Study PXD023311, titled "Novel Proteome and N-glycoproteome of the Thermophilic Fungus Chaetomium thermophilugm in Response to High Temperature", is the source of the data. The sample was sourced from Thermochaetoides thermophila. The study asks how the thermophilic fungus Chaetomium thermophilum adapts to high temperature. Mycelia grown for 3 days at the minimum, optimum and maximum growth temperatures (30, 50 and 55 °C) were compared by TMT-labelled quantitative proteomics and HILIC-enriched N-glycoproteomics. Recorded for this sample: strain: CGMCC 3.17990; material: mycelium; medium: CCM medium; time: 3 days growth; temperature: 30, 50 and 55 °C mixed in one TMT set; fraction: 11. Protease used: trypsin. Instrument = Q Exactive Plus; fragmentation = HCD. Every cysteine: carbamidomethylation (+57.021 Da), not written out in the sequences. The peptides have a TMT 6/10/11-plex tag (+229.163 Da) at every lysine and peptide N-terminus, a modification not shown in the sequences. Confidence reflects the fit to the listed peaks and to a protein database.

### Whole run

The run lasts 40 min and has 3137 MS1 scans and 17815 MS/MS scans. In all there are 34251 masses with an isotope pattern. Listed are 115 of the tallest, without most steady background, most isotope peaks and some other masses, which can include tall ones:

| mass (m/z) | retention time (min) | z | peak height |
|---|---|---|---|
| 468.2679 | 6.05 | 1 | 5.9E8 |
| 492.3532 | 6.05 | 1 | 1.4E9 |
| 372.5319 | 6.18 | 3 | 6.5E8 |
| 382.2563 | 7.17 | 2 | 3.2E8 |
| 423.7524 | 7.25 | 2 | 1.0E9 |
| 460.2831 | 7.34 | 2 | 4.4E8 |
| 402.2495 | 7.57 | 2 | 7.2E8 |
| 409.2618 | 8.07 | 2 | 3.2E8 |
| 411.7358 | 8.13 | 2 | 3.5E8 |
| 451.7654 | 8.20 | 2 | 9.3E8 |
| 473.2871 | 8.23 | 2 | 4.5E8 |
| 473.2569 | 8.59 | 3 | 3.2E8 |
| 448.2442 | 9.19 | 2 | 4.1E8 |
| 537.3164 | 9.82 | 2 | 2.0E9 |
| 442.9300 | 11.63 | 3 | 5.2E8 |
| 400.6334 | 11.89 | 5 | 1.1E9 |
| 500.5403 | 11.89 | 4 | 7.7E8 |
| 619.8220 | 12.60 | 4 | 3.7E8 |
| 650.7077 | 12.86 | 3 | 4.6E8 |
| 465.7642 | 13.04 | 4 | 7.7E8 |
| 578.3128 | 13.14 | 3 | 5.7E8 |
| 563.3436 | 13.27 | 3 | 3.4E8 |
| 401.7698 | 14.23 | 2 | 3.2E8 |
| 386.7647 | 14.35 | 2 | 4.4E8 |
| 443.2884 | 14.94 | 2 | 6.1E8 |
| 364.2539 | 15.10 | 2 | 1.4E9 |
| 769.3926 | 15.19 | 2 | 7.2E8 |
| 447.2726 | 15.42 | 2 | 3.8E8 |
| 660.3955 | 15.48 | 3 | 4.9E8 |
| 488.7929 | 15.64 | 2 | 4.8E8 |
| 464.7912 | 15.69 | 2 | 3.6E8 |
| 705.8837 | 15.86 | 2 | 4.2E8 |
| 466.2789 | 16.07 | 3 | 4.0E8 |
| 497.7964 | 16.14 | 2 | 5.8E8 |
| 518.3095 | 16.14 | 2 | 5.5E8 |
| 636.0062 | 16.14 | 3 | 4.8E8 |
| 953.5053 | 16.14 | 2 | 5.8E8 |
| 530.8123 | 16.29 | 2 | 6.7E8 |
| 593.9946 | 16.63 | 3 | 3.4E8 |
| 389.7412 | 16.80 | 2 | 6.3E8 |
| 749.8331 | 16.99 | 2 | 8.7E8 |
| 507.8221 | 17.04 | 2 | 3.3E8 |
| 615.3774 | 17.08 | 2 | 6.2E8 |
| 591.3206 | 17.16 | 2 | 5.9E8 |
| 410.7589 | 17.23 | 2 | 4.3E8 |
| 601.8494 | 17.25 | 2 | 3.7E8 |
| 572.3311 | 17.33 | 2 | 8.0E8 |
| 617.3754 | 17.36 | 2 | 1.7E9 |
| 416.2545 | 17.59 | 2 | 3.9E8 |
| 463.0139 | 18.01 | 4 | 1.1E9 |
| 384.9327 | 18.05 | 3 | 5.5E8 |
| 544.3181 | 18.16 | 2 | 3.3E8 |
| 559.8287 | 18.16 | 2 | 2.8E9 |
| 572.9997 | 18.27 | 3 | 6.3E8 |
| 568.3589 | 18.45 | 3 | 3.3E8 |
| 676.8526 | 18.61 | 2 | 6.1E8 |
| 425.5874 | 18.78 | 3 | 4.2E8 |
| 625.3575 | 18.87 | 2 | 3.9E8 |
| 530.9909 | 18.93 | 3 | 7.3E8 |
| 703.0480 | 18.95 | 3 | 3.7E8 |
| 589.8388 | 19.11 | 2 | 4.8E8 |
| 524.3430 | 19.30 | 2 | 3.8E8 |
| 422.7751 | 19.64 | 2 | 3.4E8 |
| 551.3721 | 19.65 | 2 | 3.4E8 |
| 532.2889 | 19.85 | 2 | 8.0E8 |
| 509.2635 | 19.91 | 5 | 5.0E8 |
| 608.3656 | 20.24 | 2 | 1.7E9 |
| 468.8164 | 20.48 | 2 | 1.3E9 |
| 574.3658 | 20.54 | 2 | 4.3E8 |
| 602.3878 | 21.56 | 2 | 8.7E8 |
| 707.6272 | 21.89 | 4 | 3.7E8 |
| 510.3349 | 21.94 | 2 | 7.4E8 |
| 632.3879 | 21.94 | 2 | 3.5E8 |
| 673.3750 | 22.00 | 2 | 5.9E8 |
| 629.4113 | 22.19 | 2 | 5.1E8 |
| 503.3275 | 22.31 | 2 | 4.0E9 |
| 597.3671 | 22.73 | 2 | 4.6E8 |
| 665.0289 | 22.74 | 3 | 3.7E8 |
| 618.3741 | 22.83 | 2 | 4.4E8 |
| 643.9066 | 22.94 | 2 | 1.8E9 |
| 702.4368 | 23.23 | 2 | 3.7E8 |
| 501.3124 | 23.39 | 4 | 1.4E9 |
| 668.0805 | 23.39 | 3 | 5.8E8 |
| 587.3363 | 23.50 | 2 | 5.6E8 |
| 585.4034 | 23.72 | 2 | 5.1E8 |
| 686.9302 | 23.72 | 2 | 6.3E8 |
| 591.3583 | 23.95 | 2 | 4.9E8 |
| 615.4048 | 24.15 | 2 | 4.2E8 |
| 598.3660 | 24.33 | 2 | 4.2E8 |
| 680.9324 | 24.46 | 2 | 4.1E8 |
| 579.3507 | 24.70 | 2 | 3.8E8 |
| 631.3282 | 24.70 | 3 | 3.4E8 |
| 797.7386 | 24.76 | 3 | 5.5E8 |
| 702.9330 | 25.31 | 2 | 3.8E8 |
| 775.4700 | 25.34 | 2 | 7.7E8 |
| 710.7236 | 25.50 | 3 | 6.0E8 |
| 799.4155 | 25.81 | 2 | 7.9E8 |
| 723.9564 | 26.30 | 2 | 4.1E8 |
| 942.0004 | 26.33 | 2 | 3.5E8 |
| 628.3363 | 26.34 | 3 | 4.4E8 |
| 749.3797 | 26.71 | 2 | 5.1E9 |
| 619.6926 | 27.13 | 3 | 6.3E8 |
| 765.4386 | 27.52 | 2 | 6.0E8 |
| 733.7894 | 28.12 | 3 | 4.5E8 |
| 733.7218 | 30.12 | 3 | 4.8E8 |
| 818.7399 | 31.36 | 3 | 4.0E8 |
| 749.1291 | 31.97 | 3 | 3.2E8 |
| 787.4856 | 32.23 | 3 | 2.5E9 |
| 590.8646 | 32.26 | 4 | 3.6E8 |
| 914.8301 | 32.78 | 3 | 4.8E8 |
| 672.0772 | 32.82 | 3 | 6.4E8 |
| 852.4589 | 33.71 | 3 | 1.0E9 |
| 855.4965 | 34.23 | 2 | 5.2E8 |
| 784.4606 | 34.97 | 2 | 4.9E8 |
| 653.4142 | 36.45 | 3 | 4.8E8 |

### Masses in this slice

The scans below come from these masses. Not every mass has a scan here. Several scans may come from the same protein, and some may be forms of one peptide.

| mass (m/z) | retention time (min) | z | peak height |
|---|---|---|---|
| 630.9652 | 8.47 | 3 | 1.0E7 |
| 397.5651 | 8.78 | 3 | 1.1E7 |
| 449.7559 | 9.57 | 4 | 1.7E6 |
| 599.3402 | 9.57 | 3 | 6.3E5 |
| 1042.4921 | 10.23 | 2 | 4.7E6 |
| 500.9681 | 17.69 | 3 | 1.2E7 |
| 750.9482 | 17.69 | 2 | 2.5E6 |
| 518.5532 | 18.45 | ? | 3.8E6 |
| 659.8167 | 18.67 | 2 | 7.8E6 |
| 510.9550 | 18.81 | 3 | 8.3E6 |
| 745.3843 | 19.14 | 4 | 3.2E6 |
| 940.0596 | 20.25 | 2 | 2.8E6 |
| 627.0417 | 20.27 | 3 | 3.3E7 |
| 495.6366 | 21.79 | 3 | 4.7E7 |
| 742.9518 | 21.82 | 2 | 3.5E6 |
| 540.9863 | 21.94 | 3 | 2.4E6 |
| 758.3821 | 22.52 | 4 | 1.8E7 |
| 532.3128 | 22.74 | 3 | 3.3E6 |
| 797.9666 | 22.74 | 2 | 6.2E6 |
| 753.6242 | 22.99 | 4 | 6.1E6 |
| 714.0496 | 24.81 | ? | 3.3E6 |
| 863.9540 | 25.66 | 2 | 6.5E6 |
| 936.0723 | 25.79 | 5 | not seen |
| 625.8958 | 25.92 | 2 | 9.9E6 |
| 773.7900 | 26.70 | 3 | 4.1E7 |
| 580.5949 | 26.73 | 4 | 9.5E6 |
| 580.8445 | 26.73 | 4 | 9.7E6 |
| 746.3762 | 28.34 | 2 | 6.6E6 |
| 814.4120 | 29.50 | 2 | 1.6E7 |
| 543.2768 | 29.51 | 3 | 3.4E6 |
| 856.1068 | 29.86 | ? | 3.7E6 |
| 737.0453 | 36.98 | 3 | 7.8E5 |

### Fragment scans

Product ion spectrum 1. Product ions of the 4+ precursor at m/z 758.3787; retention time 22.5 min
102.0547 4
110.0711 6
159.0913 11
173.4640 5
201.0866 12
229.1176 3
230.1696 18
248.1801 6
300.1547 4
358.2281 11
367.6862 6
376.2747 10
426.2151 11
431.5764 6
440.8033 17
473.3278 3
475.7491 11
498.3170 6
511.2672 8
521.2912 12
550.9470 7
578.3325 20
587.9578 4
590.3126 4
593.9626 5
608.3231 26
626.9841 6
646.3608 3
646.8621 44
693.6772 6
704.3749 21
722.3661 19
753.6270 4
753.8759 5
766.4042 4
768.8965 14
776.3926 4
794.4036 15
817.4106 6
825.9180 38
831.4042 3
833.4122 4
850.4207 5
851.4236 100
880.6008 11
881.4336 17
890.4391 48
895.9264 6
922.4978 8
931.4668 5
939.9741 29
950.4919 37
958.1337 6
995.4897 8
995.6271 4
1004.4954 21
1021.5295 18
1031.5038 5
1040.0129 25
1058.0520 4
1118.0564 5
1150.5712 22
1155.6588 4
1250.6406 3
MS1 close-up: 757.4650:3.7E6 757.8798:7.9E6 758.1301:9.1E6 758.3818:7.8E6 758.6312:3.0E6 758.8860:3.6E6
Best hit: QYSWGVAEVENEDHCDFKK as its M+2 isotope, 0.99
Fragment assignments:
y1	376.27
y3	880.60
y3 2+	440.80
y4	995.63
y4 2+	498.32
y5	1155.66
y5 2+	578.33
y6 2+	646.86
y6 3+	431.58
y7 2+	704.37
y8 2+	768.90
y9 2+	825.92
y9 3+	550.95
y10 2+	890.44
y10 3+	593.96
y11 2+	939.97
y11 3+	626.98
y12 2+	1004.50
y13 2+	1040.01
y13 3+	693.68
y15 2+	1118.06
b1	358.23
b2	521.29
b3	608.32
b4	794.40
b5	851.42
b6	950.49
b7	1021.53
b8	1150.57
y9-NH3 2+	817.41
y10-H2O 2+	881.43
y11-NH3 2+	931.47
y12-H2O 2+	995.49
y13-NH3 2+	1031.50
b3-H2O	590.31
b4-H2O	776.39
b5-H2O	833.41
a4	766.40
a6	922.50
p-NH3 4+	753.63
internal-AE	201.09
internal-EV	229.12
internal-VAE	300.15
immonium E	102.05
immonium H	110.07
immonium W	159.09
whole tag	230.17
p-NH3 4+ iso1	753.88

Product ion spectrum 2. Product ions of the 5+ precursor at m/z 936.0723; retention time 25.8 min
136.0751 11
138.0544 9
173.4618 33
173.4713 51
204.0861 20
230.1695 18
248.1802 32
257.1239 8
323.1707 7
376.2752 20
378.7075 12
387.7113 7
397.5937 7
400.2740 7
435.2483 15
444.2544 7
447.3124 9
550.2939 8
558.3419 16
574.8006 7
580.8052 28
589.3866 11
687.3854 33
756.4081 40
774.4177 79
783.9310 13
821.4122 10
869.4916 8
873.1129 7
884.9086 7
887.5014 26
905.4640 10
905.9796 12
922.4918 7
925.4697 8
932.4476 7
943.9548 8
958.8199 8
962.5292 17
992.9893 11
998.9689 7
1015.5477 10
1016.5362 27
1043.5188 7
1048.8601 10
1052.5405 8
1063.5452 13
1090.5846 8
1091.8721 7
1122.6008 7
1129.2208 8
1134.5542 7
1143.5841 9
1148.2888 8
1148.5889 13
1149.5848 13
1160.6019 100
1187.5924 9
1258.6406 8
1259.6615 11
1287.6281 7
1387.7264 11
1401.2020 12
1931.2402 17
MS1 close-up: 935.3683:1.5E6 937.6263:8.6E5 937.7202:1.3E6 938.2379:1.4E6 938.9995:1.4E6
Best hit: no reliable match

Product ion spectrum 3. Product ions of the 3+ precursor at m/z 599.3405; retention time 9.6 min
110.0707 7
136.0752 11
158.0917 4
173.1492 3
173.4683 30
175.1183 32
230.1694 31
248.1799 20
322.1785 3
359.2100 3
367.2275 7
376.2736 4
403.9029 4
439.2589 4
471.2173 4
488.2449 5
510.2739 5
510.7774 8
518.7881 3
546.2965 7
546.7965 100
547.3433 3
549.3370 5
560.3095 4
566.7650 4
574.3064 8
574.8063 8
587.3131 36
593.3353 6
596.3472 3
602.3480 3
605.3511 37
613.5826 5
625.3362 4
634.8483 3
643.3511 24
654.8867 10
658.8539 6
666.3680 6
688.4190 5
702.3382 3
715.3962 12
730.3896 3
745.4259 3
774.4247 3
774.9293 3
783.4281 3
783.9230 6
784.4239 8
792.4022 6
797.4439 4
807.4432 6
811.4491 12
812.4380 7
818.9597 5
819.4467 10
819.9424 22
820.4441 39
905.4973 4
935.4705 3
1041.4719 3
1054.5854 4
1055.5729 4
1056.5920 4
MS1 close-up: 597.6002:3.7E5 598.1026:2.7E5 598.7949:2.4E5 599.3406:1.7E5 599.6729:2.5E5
Best hit: HIQKEDVPSER, 0.98
Fragment assignments:
y1	175.12
y4	488.24
y5	587.31
y6	702.34
y9 2+	658.85
y10 2+	715.40
b1	367.23
b6 2+	605.35
b7 2+	654.89
b10 2+	811.45
y1-NH3	158.09
y4-NH3	471.22
b6-H2O 2+	596.35
p-H2O 3+	593.34
internal-QKED	730.39
immonium H	110.07
whole tag	230.17

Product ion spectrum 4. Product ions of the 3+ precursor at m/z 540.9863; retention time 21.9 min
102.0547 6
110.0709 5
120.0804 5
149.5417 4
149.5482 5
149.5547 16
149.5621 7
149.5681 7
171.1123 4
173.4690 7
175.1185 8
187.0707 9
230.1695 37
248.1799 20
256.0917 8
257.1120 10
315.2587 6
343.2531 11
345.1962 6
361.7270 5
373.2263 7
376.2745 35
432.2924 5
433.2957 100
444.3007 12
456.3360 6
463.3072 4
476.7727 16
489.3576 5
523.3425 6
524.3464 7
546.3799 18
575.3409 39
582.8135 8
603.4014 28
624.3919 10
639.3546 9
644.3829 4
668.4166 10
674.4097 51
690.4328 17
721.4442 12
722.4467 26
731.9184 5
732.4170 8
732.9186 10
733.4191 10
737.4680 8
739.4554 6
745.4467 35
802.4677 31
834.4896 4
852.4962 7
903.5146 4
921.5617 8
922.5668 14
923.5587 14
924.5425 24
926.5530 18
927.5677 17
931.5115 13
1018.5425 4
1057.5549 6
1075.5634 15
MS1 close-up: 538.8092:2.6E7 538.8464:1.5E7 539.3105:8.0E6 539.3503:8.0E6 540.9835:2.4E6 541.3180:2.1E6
Best hit: TIMVAGESGLGK, 0.90
Fragment assignments:
y1	376.27
y2	433.30
y3	546.38
y4	603.40
y5	690.43
b2	444.30
b3	575.34
b4	674.41
b5	745.45
b6	802.47
b7	931.51
b8	1018.54
b9	1075.56
b9-H2O	1057.55
a7	903.51
internal-VA	171.11
internal-GE	187.07
immonium E	102.05
whole tag	230.17

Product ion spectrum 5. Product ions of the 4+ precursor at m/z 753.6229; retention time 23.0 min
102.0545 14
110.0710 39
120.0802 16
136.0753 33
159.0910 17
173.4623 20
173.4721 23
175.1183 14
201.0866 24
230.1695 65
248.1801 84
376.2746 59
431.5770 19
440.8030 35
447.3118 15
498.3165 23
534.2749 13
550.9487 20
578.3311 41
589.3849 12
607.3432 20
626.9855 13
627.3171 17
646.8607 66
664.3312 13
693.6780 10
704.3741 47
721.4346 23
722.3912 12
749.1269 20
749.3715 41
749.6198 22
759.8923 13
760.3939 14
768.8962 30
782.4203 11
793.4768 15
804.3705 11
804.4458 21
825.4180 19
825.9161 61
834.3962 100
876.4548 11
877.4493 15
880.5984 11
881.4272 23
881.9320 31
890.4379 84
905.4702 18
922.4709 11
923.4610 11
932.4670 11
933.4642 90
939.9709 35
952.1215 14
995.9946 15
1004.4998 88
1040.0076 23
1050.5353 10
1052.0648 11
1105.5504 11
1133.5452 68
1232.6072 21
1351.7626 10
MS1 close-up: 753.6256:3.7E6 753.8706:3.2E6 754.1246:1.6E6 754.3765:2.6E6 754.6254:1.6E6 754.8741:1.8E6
Best hit: Q[Ammonia-loss]YSWGVAEVENEDHCDFKK, 0.70
Fragment assignments:
y1	376.27
y3	880.60
y3 2+	440.80
y4 2+	498.32
y5 2+	578.33
y6 2+	646.86
y6 3+	431.58
y7 2+	704.37
y8 2+	768.90
y9 2+	825.92
y9 3+	550.95
y10 2+	890.44
y11 2+	939.97
y11 3+	626.99
y13 2+	1040.01
y13 3+	693.68
b5	834.40
b6	933.46
b7	1004.50
b8	1133.55
b9	1232.61
y8-H2O 2+	759.89
y10-H2O 2+	881.43
y10-NH3 2+	881.93
a6	905.47
a8	1105.55
p-H2O 4+	749.13
p-NH3 4+	749.37
internal-AE	201.09
immonium E	102.05
immonium H	110.07
immonium F	120.08
immonium Y	136.08
immonium W	159.09
whole tag	230.17
y11 3+ iso1	627.32
p-NH3 4+ iso1	749.62
y8-H2O 2+ iso1	760.39

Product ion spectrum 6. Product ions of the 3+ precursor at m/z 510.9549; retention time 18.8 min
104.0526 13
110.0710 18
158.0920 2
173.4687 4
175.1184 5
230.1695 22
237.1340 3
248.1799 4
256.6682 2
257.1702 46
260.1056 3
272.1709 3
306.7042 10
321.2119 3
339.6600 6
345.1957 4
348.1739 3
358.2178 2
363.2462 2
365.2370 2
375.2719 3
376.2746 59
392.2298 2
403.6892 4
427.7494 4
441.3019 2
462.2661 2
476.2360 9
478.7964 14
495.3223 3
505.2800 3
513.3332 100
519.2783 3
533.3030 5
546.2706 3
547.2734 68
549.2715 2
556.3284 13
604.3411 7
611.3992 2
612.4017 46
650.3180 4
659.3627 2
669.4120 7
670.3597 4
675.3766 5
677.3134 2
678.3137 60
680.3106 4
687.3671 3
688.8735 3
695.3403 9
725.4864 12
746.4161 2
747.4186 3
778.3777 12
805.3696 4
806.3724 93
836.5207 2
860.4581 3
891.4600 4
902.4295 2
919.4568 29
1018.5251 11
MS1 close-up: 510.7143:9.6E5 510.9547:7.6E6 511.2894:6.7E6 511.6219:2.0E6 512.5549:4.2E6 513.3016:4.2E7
Best hit: DMAMQIVHK, 0.99
Fragment assignments:
y1	376.27
y2	513.33
y2 2+	257.17
y3	612.40
y3 2+	306.70
y4	725.49
y4 2+	363.25
b1	345.20
b2	476.24
b3	547.27
b4	678.31
b5	806.37
b6	919.46
b7	1018.53
y2-H2O	495.32
y5-NH3	836.52
b6-NH3	902.43
a3	519.28
a4	650.32
a5	778.38
a6	891.46
p-NH3 3+	505.28
internal-VH	237.13
internal-MQ	260.11
immonium M	104.05
immonium H	110.07
whole tag	230.17

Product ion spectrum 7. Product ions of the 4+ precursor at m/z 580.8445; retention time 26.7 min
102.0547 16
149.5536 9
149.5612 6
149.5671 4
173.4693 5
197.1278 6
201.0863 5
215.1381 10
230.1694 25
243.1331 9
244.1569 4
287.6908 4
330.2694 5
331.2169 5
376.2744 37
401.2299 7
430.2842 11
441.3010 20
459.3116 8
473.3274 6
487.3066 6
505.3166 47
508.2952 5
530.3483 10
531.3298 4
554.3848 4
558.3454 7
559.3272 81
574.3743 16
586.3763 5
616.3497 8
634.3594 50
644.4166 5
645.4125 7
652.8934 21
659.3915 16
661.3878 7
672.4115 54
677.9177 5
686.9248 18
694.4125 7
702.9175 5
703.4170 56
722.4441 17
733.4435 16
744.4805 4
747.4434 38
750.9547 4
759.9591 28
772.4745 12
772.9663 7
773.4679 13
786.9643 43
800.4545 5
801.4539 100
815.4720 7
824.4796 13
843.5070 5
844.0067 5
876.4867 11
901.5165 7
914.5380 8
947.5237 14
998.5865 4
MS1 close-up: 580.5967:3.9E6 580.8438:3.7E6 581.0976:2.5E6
Best hit: TVEIEITKAELEEK as its M+1 isotope, 0.99
Fragment assignments:
y1	376.27
y2	505.32
y3	634.36
y4	747.44
y5	876.49
y6	947.52
y7 2+	652.89
y8 2+	703.42
y9 2+	759.96
y10 2+	824.48
b1	331.22
b2	430.28
b3	559.33
b4	672.41
b5	801.45
b6	914.54
b8 2+	686.92
b9 2+	722.44
b10 2+	786.96
b11 2+	843.51
y2-H2O	487.31
y2-H2O 2+	244.16
y3-H2O	616.35
y8-H2O 2+	694.41
y9-H2O 2+	750.95
y10-H2O 2+	815.47
b8-H2O 2+	677.92
a3	531.33
a4	644.42
internal-IT-H2O	197.13
internal-AE	201.09
internal-IT	215.14
internal-EI	243.13
internal-TK-H2O	441.30
internal-TK	459.31
internal-TKA	530.35
internal-KAE	558.35
internal-TKAE	659.39
immonium E	102.05
whole tag	230.17
b11 2+ iso1	844.01

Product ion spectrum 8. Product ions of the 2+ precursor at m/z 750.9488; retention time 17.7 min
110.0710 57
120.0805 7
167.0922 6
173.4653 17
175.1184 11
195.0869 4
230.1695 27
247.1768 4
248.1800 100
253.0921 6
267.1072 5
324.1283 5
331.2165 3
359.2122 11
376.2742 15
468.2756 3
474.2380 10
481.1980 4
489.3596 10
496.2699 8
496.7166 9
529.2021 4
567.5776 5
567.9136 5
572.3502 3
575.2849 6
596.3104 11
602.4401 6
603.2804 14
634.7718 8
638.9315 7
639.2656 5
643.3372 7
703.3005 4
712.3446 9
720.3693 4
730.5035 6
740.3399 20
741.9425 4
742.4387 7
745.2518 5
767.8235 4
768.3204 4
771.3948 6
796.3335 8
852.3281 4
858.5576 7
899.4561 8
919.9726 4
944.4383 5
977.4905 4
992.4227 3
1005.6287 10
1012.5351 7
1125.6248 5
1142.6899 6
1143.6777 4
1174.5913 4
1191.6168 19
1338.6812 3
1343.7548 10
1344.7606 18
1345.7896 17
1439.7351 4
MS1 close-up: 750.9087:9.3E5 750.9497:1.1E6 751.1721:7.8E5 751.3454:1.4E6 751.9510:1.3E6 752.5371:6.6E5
Best hit: EHFQQILK, 0.99
Fragment assignments:
y1	376.27
y2	489.36
y3	602.44
y4	730.50
y5	858.56
y6	1005.63
y7	1142.69
b1	359.21
b2	496.27
b3	643.34
b4	771.39
b5	899.46
b6	1012.54
b7	1125.62
a1	331.22
a2	468.28
p-H2O 2+	741.94
p-NH3 2+	742.44
immonium H	110.07
immonium F	120.08
whole tag	230.17

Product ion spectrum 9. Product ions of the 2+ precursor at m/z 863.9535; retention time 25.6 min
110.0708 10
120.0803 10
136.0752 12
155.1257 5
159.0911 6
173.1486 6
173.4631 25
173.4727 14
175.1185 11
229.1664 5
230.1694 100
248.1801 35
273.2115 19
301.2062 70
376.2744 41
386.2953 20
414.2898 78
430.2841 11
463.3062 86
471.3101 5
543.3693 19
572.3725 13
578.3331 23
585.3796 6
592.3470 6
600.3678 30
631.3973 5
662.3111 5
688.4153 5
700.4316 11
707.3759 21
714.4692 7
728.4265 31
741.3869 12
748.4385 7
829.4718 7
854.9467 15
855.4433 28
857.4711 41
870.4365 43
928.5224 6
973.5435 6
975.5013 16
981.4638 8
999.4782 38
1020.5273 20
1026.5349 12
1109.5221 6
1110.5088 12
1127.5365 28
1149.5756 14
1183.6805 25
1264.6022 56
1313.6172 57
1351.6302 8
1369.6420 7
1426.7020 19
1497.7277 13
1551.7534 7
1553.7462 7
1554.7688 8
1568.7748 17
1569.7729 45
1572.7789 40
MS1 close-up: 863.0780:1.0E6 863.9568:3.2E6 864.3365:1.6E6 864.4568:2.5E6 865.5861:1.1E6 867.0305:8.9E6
Best hit: AIWQEYEDSK, 0.99
Fragment assignments:
y1	376.27
y2	463.31
y3	578.33
y4	707.38
y5	870.44
y6	999.48
y7	1127.54
y8	1313.62
y9	1426.70
b1	301.21
b2	414.29
b3	600.37
b4	728.43
b5	857.47
b6	1020.53
b7	1149.58
b8	1264.60
b9	1351.63
y6-H2O	981.46
y7-H2O	1109.52
y7-NH3	1110.51
a1	273.21
a2	386.30
a3	572.37
a4	700.43
a5	829.47
p-H2O 2+	854.95
p-NH3 2+	855.44
immonium Y	136.08
immonium W	159.09
whole tag	230.17

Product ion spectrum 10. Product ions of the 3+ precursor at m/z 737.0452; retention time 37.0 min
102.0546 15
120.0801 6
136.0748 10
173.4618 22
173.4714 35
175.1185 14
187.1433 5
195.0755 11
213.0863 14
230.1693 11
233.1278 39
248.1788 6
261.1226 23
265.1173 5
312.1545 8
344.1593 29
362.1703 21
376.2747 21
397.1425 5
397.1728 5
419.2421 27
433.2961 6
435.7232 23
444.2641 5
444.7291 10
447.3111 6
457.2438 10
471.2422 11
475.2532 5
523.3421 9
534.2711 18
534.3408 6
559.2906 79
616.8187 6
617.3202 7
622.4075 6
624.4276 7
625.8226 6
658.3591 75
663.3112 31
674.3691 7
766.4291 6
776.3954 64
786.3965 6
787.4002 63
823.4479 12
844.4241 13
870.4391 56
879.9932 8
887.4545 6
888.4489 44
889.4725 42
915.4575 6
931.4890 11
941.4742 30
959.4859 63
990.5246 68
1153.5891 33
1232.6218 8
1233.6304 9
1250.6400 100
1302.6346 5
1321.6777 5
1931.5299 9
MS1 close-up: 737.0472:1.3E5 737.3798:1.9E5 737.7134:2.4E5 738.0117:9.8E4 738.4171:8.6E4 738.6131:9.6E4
Best hit: DVDVETAPYTILEDLMR, 0.99
Fragment assignments:
y1	175.12
y3	419.24
y4	534.27
y5	663.31
y6	776.40
y7	889.47
y8	990.52
y9	1153.59
y10	1250.64
y10 2+	625.82
y11	1321.68
b2	444.26
b3	559.29
b4	658.36
b5	787.40
b6	888.45
b7	959.49
y10-H2O	1232.62
y10-H2O 2+	616.82
b6-H2O	870.44
b7-H2O	941.47
b10-H2O	1302.63
a7	931.49
internal-PY-CO	233.13
internal-PY	261.12
internal-YT	265.12
internal-PYT-H2O	344.16
internal-PYT	362.17
internal-ILED	471.24
internal-PYTI	475.25
immonium E	102.05
immonium Y	136.07
whole tag	230.17
y10-H2O 2+ iso1	617.32
y10-H2O iso1	1233.63

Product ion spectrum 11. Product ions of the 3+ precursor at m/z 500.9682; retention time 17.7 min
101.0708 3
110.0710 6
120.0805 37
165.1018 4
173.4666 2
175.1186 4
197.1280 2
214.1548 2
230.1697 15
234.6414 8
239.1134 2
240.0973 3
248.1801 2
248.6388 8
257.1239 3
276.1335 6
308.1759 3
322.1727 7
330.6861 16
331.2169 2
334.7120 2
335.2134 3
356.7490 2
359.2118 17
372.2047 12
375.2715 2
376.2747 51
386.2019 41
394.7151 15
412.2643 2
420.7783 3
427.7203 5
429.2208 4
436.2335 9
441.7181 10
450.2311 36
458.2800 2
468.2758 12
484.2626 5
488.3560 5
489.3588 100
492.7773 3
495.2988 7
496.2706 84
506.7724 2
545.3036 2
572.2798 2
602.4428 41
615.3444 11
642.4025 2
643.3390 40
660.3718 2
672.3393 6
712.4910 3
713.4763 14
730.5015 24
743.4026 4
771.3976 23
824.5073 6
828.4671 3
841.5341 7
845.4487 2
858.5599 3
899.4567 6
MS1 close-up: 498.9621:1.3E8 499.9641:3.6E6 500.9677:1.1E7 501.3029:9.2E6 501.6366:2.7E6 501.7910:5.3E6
Same neutral mass as scan 8, at another charge and at about the same time. Recurring here: scan 8's b3, b4, b5, y1, y2, y3, y4 and y5.
Best hit: EHFQQILK, 0.99
Fragment assignments:
y1	376.27
y2	489.36
y3	602.44
y4	730.50
y5	858.56
b1	359.21
b2	496.27
b2 2+	248.64
b3	643.34
b3 2+	322.17
b4	771.40
b4 2+	386.20
b5	899.46
b5 2+	450.23
b6 2+	506.77
y4-H2O	712.49
y4-NH3	713.48
y5-NH3	841.53
b5-NH3 2+	441.72
a1	331.22
a2	468.28
a3	615.34
a4	743.40
internal-QQ	257.12
internal-FQ	276.13
immonium Q	101.07
immonium H	110.07
immonium F	120.08
whole tag	230.17

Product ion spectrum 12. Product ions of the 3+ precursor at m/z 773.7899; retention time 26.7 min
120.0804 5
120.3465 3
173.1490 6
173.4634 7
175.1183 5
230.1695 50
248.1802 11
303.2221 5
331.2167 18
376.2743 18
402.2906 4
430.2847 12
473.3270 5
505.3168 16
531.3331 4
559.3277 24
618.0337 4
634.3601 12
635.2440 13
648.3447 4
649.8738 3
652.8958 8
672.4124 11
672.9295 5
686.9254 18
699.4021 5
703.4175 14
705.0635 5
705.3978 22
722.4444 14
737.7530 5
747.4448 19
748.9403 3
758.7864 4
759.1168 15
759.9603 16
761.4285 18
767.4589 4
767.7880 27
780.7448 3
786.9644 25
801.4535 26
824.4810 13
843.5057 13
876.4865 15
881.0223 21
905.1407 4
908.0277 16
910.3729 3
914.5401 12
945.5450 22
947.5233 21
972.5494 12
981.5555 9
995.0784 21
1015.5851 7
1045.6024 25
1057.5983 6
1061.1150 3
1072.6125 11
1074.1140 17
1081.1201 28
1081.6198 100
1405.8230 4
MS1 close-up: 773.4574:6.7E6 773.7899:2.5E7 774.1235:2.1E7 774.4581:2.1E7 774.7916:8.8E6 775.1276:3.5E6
Best hit: TVEIEITKAELEEK, 0.99
Fragment assignments:
y1	376.27
y2	505.32
y3	634.36
y4	747.44
y5	876.49
y6	947.52
y7 2+	652.90
y8	1405.82
y8 2+	703.42
y9 2+	759.96
y10 2+	824.48
y11 2+	881.02
y12 2+	945.55
y13 2+	995.08
b1	331.22
b2	430.28
b3	559.33
b4	672.41
b5	801.45
b6	914.54
b7	1015.59
b8 2+	686.93
b9 2+	722.44
b10 2+	786.96
b11 2+	843.51
b12 2+	908.03
b13 2+	972.55
a1	303.22
a2	402.29
a3	531.33
p-H2O 3+	767.79
whole tag	230.17

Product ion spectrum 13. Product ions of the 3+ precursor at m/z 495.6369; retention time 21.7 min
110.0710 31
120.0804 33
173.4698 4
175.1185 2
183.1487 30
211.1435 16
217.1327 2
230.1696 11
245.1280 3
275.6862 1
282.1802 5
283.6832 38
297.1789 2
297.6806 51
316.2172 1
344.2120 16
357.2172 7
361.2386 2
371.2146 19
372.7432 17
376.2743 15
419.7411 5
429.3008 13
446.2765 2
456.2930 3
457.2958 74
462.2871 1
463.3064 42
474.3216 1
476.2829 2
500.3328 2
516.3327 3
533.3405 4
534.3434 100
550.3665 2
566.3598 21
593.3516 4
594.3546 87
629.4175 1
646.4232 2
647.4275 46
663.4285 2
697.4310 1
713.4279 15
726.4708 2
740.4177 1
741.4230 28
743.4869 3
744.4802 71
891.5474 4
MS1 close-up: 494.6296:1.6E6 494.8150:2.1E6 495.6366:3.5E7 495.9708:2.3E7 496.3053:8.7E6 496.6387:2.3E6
Best hit: NLHFPLASK, 0.99
Fragment assignments:
y1	376.27
y2	463.31
y3	534.34
y4	647.43
y5	744.48
y5 2+	372.74
y6	891.55
y6 2+	446.28
b1	344.21
b2	457.30
b3	594.35
b3 2+	297.68
b4	741.42
b4 2+	371.21
b5 2+	419.74
b6 2+	476.28
y3-H2O	516.33
y4-H2O	629.42
y5-H2O	726.47
a1	316.22
a2	429.30
a3	566.36
a4	713.43
internal-PL-CO	183.15
internal-PL	211.14
internal-FP-CO	217.13
internal-FP	245.13
internal-PLA	282.18
immonium H	110.07
immonium F	120.08
whole tag	230.17

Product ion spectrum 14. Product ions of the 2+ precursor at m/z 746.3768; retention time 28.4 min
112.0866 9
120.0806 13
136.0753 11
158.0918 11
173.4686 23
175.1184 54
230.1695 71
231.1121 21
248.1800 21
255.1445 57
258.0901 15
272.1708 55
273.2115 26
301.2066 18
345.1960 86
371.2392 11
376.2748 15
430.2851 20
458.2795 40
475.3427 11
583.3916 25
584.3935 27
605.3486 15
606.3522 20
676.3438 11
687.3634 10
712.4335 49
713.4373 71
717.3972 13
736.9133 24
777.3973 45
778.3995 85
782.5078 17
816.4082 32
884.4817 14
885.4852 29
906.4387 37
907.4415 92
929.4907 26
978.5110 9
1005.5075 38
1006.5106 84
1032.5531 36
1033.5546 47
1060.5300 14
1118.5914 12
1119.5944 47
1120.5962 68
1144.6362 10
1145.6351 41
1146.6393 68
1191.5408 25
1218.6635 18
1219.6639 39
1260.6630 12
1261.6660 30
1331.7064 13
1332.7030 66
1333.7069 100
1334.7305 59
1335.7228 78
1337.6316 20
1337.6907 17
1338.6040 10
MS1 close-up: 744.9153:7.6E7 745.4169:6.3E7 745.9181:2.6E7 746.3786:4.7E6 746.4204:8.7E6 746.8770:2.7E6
Best hit: AWAEELMQER, 0.90
Fragment assignments:
y1	175.12
y5	676.34
y9	1191.54
b1	301.21
b4	687.36
b5	816.41
b6	929.49
b7	1060.53
y1-NH3	158.09
a1	273.21
immonium R-NH3	112.09
whole tag	230.17
Likely interfering peptide: DLFGDEVIVPR, charge 2, m/z 744.92; its peaks: y2 272.17, y3 371.24, b2 458.28, y5 583.39, b3 605.35, y6 712.43, b5 777.40, y8 884.48, b6 906.44, b7 1005.51, b8 1118.59, y10 1144.64

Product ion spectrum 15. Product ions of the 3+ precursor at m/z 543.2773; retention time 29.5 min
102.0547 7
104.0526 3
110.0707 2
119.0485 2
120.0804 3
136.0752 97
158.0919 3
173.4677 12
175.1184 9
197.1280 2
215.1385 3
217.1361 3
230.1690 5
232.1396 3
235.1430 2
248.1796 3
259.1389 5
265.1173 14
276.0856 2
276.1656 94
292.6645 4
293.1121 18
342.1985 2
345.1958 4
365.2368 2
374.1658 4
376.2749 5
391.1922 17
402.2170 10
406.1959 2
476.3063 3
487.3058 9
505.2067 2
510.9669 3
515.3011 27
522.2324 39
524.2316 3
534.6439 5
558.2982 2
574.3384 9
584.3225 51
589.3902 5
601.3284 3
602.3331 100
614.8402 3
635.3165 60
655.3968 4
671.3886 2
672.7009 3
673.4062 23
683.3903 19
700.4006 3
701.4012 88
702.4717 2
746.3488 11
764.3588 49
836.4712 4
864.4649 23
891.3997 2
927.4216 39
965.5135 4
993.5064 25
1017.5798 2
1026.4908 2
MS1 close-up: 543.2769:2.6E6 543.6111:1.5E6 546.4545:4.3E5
Best hit: DGLSVYELMDTR, 0.99
Fragment assignments:
y1	175.12
y2	276.17
y3	391.19
y4	522.23
y5	635.32
y6	764.36
y7	927.42
y8	1026.49
b1	345.20
b2	402.22
b3	515.30
b4	602.33
b5	701.40
b6	864.46
b7	993.51
y1-NH3	158.09
y2-NH3	259.14
y3-NH3	374.17
y4-NH3	505.21
y6-H2O	746.35
b4-H2O	584.32
b5-H2O	683.39
a3	487.31
a4	574.34
a5	673.41
a6	836.47
a7	965.51
internal-YE-CO	265.12
internal-YE	293.11
internal-YEL	406.20
immonium E	102.05
immonium M	104.05
immonium Y	136.08
whole tag	230.17

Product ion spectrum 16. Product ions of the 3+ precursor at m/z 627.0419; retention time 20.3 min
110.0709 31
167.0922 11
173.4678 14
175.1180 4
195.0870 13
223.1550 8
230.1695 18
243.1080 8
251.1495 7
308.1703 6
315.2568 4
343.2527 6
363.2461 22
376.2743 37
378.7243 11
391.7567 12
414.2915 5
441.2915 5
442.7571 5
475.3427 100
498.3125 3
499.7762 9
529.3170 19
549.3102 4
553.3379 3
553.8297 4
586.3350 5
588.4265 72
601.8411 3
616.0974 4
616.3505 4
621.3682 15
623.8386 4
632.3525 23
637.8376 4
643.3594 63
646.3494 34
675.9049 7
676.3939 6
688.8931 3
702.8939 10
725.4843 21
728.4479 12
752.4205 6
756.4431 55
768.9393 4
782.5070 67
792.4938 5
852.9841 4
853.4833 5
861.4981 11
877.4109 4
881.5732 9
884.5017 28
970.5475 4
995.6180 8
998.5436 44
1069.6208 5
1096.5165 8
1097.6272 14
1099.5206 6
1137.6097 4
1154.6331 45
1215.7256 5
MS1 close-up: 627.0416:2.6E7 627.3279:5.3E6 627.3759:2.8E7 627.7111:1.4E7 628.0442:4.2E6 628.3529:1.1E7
Best hit: IADGGIQNVGHIVK, 0.99
Fragment assignments:
y1	376.27
y2	475.34
y3	588.43
y4	725.48
y4 2+	363.25
y5	782.51
y5 2+	391.76
y6	881.57
y6 2+	441.29
y7	995.62
y7 2+	498.31
y11 2+	675.90
y13 2+	768.94
b1	343.25
b2	414.29
b3	529.32
b4	586.34
b5	643.36
b6	756.44
b7	884.50
b8	998.54
b10	1154.63
b11 2+	646.35
b12 2+	702.89
b13 2+	752.42
y8-NH3 2+	553.83
b10-NH3	1137.61
b11-NH3 2+	637.84
a1	315.26
a6	728.45
a8	970.55
p-NH3 3+	621.37
internal-GH-CO	167.09
internal-GH	195.09
internal-HI-CO	223.16
internal-QN	243.11
internal-HI	251.15
internal-GHI	308.17
immonium H	110.07
whole tag	230.17

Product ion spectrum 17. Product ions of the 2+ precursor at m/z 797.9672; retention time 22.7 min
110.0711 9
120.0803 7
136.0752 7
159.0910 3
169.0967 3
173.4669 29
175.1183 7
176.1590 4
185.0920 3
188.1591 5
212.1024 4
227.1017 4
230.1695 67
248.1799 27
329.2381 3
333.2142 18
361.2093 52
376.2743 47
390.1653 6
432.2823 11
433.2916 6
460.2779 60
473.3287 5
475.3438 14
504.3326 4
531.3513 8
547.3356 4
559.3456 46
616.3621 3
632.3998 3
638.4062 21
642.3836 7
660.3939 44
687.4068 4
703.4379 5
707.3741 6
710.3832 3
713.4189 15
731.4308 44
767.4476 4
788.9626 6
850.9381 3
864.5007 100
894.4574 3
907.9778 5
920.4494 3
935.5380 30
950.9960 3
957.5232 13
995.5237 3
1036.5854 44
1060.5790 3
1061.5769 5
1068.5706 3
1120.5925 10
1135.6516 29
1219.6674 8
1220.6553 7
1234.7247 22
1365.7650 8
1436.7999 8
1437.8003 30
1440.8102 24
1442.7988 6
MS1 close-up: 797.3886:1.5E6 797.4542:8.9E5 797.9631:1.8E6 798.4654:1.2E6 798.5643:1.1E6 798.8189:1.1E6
Best hit: MVVTAPEYVK, 0.99
Fragment assignments:
y1	376.27
y2	475.34
y3	638.41
y4	767.45
y5	864.50
y6	935.54
y7	1036.59
y8	1135.65
y9	1234.72
b1	361.21
b2	460.28
b3	559.35
b4	660.39
b5	731.43
b7	957.52
b8	1120.59
b9	1219.67
b4-H2O	642.38
b5-H2O	713.42
a1	333.21
a2	432.28
a3	531.35
a4	632.40
a5	703.44
p-H2O 2+	788.96
internal-AP	169.10
internal-PE	227.10
internal-PEY	390.17
immonium Y	136.08
whole tag	230.17

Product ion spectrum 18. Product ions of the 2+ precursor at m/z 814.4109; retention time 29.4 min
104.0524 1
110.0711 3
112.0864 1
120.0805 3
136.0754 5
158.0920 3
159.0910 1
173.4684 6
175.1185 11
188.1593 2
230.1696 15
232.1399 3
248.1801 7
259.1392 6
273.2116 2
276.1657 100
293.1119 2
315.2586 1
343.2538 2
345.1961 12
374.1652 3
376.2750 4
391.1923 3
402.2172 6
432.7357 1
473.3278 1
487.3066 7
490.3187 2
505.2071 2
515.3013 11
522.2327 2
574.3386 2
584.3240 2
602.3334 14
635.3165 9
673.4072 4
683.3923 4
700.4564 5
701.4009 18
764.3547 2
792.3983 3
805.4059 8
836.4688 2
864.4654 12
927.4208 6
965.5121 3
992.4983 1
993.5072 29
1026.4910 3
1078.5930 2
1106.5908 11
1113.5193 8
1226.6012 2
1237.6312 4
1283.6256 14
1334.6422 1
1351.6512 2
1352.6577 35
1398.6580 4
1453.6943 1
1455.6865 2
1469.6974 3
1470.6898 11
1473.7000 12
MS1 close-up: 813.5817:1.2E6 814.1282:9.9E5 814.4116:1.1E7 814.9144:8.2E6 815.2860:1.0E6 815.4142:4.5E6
The same neutral mass as scan 15, in a different charge state and at about the same time. Shared peaks include scan 15's y1, y2, y3, y4, y5, y6, y7 and y8.
Best hit: DGLSVYELMDTR, 0.99
Fragment assignments:
y1	175.12
y2	276.17
y3	391.19
y4	522.23
y5	635.32
y6	764.35
y7	927.42
y8	1026.49
y9	1113.52
y10	1226.60
y11	1283.63
b1	345.20
b2	402.22
b3	515.30
b4	602.33
b5	701.40
b6	864.47
b7	993.51
b8	1106.59
b9	1237.63
b10	1352.66
b11	1453.69
y1-NH3	158.09
y2-NH3	259.14
y3-NH3	374.17
y4-NH3	505.21
b4-H2O	584.32
b5-H2O	683.39
b10-H2O	1334.64
a3	487.31
a4	574.34
a5	673.41
a6	836.47
a7	965.51
a8	1078.59
p-H2O 2+	805.41
internal-YE	293.11
immonium M	104.05
immonium R-NH3	112.09
immonium Y	136.08
whole tag	230.17

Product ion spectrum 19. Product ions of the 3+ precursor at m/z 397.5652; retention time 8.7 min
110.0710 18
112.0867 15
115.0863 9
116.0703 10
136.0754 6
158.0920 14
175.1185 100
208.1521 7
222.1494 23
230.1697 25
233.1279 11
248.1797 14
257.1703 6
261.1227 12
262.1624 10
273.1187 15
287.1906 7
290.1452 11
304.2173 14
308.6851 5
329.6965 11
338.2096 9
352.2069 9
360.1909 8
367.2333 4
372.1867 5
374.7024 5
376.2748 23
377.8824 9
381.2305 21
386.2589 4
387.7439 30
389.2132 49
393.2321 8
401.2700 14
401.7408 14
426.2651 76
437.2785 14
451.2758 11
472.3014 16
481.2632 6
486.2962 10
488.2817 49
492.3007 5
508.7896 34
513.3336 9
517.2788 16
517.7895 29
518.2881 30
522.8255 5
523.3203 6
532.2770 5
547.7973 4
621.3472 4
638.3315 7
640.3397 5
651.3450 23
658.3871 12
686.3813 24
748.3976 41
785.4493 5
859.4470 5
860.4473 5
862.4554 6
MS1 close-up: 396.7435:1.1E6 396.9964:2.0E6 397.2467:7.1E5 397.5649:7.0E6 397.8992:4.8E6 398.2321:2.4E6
Best hit: GRPYVVDR, 0.99
Fragment assignments:
y1	175.12
y2	290.15
y3	389.21
y4	488.28
y5	651.35
y6	748.40
y6 2+	374.70
b1	287.19
b2 2+	222.15
b4 2+	352.21
b5 2+	401.74
b6 2+	451.28
b7 2+	508.79
y1-NH3	158.09
y2-NH3	273.12
y3-NH3	372.19
b2-NH3	426.27
b3-NH3	523.32
b3-NH3 2+	262.16
b4-NH3	686.38
b5-NH3	785.45
b5-NH3 2+	393.23
internal-PY-CO	233.13
internal-PY	261.12
internal-PYV	360.19
immonium R-NH3	112.09
immonium Y	136.08
whole tag	230.17

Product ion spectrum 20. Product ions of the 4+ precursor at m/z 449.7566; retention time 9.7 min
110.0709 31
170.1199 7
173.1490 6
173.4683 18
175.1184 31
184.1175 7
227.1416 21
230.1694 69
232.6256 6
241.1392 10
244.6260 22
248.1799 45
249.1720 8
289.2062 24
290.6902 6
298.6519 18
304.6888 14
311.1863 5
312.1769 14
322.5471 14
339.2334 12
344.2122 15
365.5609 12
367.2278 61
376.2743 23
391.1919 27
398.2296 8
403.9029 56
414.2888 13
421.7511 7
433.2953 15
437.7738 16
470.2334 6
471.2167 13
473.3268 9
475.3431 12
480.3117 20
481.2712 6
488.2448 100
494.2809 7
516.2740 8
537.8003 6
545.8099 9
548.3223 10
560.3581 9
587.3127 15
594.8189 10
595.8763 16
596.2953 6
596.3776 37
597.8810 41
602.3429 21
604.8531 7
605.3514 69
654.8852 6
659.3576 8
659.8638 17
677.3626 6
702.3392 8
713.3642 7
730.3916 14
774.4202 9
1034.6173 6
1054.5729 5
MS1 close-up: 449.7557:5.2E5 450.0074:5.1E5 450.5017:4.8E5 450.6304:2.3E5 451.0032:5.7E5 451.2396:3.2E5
The same neutral mass as scan 3, in a different charge state and at about the same time. Recurring here: that scan's b1, b6 2+, b7 2+, y1, y4, y5 and y6.
Best hit: HIQKEDVPSER, 0.99
Fragment assignments:
y1	175.12
y3	391.19
y4	488.24
y4 2+	244.63
y5	587.31
y6	702.34
y8 2+	594.82
b1	367.23
b1 2+	184.12
b2	480.31
b3 2+	304.69
b4 3+	322.55
b5 3+	365.56
b6 2+	605.35
b6 3+	403.90
b7 2+	654.89
y4-H2O	470.23
y4-NH3	471.22
a1	339.23
internal-QKED	730.39
immonium H	110.07
whole tag	230.17

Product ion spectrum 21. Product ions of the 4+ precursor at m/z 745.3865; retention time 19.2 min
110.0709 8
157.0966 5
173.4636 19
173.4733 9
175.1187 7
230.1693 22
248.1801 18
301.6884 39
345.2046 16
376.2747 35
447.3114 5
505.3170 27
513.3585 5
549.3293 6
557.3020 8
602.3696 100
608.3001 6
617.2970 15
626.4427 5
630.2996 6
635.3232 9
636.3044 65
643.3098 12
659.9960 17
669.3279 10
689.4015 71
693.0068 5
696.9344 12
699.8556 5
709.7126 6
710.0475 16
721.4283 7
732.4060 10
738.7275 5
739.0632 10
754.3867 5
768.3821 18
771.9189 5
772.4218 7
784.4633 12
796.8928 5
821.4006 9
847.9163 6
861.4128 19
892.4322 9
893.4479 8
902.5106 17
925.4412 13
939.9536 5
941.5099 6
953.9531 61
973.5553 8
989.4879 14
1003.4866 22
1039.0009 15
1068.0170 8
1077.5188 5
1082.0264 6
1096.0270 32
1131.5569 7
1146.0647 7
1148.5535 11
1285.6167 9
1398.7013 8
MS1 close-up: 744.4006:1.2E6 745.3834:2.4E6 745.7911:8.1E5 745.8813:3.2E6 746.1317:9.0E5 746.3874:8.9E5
Best hit: EEFWAGQAHIHGEQGVAGGVSPEK, 0.90
Fragment assignments:
y1	376.27
y2	505.32
y3	602.37
y3 2+	301.69
y4	689.40
y4 2+	345.20
y7	902.51
y8	973.56
b3	635.32
b4	821.40
b5	892.43
b7	1077.52
b8	1148.55
b9	1285.62
b9 2+	643.31
b10	1398.70
b10 2+	699.86
b11 2+	768.38
b12 2+	796.89
b13 2+	861.41
b14 2+	925.44
b14 3+	617.30
b15 2+	953.95
b15 3+	636.30
b16 2+	1003.49
b16 3+	669.33
b17 2+	1039.00
b17 3+	693.01
b19 2+	1096.03
internal-GV	157.10
immonium H	110.07
whole tag	230.17

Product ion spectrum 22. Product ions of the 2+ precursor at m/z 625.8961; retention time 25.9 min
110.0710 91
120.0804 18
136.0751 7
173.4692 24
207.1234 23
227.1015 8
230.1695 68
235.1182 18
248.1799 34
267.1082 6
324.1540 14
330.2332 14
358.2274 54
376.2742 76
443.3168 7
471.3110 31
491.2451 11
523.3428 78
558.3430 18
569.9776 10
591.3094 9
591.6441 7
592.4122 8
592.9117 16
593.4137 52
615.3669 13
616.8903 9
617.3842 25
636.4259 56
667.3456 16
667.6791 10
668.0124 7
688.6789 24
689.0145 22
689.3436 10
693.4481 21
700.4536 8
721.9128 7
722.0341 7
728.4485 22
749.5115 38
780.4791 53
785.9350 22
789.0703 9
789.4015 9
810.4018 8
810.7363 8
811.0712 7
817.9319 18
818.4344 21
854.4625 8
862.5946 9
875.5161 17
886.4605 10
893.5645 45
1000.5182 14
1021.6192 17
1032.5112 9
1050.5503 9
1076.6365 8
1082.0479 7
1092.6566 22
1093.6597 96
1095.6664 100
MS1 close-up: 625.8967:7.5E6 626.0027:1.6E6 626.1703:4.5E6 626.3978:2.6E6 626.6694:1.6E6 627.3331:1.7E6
Best hit: QLSGLFK, 0.99
Fragment assignments:
y1	376.27
y2	523.34
y3	636.43
y4	693.45
y5	780.48
y6	893.56
b1	358.23
b2	471.31
b3	558.34
b4	615.37
b5	728.45
b6	875.52
a1	330.23
a2	443.32
a5	700.45
p-H2O 2+	616.89
p-NH3 2+	617.38
immonium F	120.08
whole tag	230.17

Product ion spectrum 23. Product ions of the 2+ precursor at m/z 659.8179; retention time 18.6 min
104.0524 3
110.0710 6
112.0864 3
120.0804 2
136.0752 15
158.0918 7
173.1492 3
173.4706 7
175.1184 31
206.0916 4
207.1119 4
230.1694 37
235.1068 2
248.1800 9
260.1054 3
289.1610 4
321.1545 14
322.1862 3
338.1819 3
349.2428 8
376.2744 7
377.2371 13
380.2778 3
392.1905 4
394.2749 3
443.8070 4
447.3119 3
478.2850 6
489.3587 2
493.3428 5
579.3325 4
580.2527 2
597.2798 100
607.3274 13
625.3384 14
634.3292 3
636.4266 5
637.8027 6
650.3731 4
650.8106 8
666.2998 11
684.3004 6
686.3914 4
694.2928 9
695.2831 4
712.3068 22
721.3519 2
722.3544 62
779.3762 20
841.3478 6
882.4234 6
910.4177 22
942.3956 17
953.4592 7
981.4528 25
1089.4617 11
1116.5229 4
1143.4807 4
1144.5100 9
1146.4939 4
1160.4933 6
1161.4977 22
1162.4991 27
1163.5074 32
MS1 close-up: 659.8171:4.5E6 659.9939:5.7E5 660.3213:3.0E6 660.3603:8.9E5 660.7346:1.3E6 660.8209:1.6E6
Best hit: FTEN[Deamidated]GMAYR, 0.99
Fragment assignments:
y1	175.12
y2	338.18
y5	597.28
y6	712.31
y7	841.35
y8	942.40
b1	377.24
b2	478.29
b3	607.33
b4	722.35
b5	779.38
b6	910.42
b7	981.45
b8	1144.51
y1-NH3	158.09
y2-NH3	321.15
y3-NH3	392.19
y5-NH3	580.25
y6-NH3	695.28
a1	349.24
a3	579.33
a6	882.42
a7	953.46
a8	1116.52
p-H2O 2+	650.81
internal-AY-CO	207.11
internal-AY	235.11
internal-GMA	260.11
immonium M	104.05
immonium R-NH3	112.09
immonium F	120.08
immonium Y	136.08
whole tag	230.17

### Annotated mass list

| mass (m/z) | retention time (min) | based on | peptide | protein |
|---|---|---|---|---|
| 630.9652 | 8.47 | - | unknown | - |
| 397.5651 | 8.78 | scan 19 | GRPYVVDR | Amine oxidase domain-containing protein (G0SCL6) |
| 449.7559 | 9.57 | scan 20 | HIQKEDVPSER | CSN1S1 of Bos taurus, a contaminant |
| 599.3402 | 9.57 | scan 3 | HIQKEDVPSER | CSN1S1 of Bos taurus, a contaminant |
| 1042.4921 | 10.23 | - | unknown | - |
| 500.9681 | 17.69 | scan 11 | EHFQQILK | Modin (G0S8B5) |
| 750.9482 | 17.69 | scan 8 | EHFQQILK | Modin (G0S8B5) |
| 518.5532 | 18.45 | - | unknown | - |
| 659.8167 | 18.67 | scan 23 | FTEN[Deamidated]GMAYR | Amine oxidase domain-containing protein (G0SCL6) |
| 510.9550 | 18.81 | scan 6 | DMAMQIVHK | Amine oxidase domain-containing protein (G0SCL6) |
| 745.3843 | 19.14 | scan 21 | EEFWAGQAHIHGEQGVAGGVSPEK | 5'-deoxynucleotidase (G0S7B9) |
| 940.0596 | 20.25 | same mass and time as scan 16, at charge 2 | IADGGIQNVGHIVK | Inosine-5'-monophosphate dehydrogenase (G0SF13) |
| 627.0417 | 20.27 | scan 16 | IADGGIQNVGHIVK | Inosine-5'-monophosphate dehydrogenase (G0SF13) |
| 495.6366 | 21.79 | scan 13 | NLHFPLASK | Inosine-5'-monophosphate dehydrogenase (G0SF13) |
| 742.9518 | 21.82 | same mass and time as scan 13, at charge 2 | NLHFPLASK | Inosine-5'-monophosphate dehydrogenase (G0SF13) |
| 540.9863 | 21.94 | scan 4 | TIMVAGESGLGK | Putative GTP binding protein (G0SF92) |
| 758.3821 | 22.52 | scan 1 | QYSWGVAEVENEDHCDFKK as its M+2 isotope | Putative GTP binding protein (G0SF92) |
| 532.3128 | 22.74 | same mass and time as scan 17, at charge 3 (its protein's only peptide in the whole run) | MVVTAPEYVK | homocitrate synthase (G0S969) (rests on one peptide) |
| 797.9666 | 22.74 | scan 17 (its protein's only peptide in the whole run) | MVVTAPEYVK | homocitrate synthase (G0S969) (rests on one peptide) |
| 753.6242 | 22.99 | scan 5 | Q[Ammonia-loss]YSWGVAEVENEDHCDFKK (uncertain) | Putative GTP binding protein (G0SF92), if the peptide is right |
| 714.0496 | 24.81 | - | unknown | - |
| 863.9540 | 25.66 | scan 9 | AIWQEYEDSK | 5'-deoxynucleotidase (G0S7B9) |
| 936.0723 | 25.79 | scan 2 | unknown | - |
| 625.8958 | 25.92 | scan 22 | QLSGLFK | Modin (G0S8B5) |
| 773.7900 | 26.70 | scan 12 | TVEIEITKAELEEK | Putative GTP binding protein (G0SF92) |
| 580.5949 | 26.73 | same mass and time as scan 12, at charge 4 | TVEIEITKAELEEK | Putative GTP binding protein (G0SF92) |
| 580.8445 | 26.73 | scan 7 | TVEIEITKAELEEK as its M+1 isotope | Putative GTP binding protein (G0SF92) |
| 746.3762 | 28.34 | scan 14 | AWAEELMQER | 5'-deoxynucleotidase (G0S7B9) |
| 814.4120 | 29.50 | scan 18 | DGLSVYELMDTR | Inosine-5'-monophosphate dehydrogenase (G0SF13) |
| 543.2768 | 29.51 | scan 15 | DGLSVYELMDTR | Inosine-5'-monophosphate dehydrogenase (G0SF13) |
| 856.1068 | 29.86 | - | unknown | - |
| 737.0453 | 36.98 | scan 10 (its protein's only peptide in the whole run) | DVDVETAPYTILEDLMR | Mannan polymerase II complex ANP1 subunit-like protein (G0S628) (rests on one peptide) |

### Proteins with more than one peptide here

- Scans 1, 4, 7 and 12: 3 peptides of Putative GTP binding protein (CTHT_0061230, G0SF92, Chaetomium thermophilum). These scans cover residues 33-44, 73-86 and 251-269 of its 385 residues. Scan 5 may belong here too.
- Scans 6, 19 and 23: 3 peptides of Amine oxidase domain-containing protein (CTHT_0057670, G0SCL6, Chaetomium thermophilum). These scans cover residues 37-53 and 608-616 of its 698 residues.
- Scans 8, 11 and 22: 2 peptides of Modin (CTHT_0021150, G0S8B5, Chaetomium thermophilum). These scans cover residues 488-494 and 626-633 of its 824 residues.
- Scans 9, 14 and 21: 3 peptides of 5'-deoxynucleotidase (CTHT_0036300, G0S7B9, Chaetomium thermophilum). These scans cover residues 157-166 and 215-248 of its 259 residues.
- Scans 13, 15, 16 and 18: 3 peptides of Inosine-5'-monophosphate dehydrogenase (CTHT_0060430, G0SF13, Chaetomium thermophilum). These scans cover residues 33-44, 245-253 and 378-391 of its 543 residues.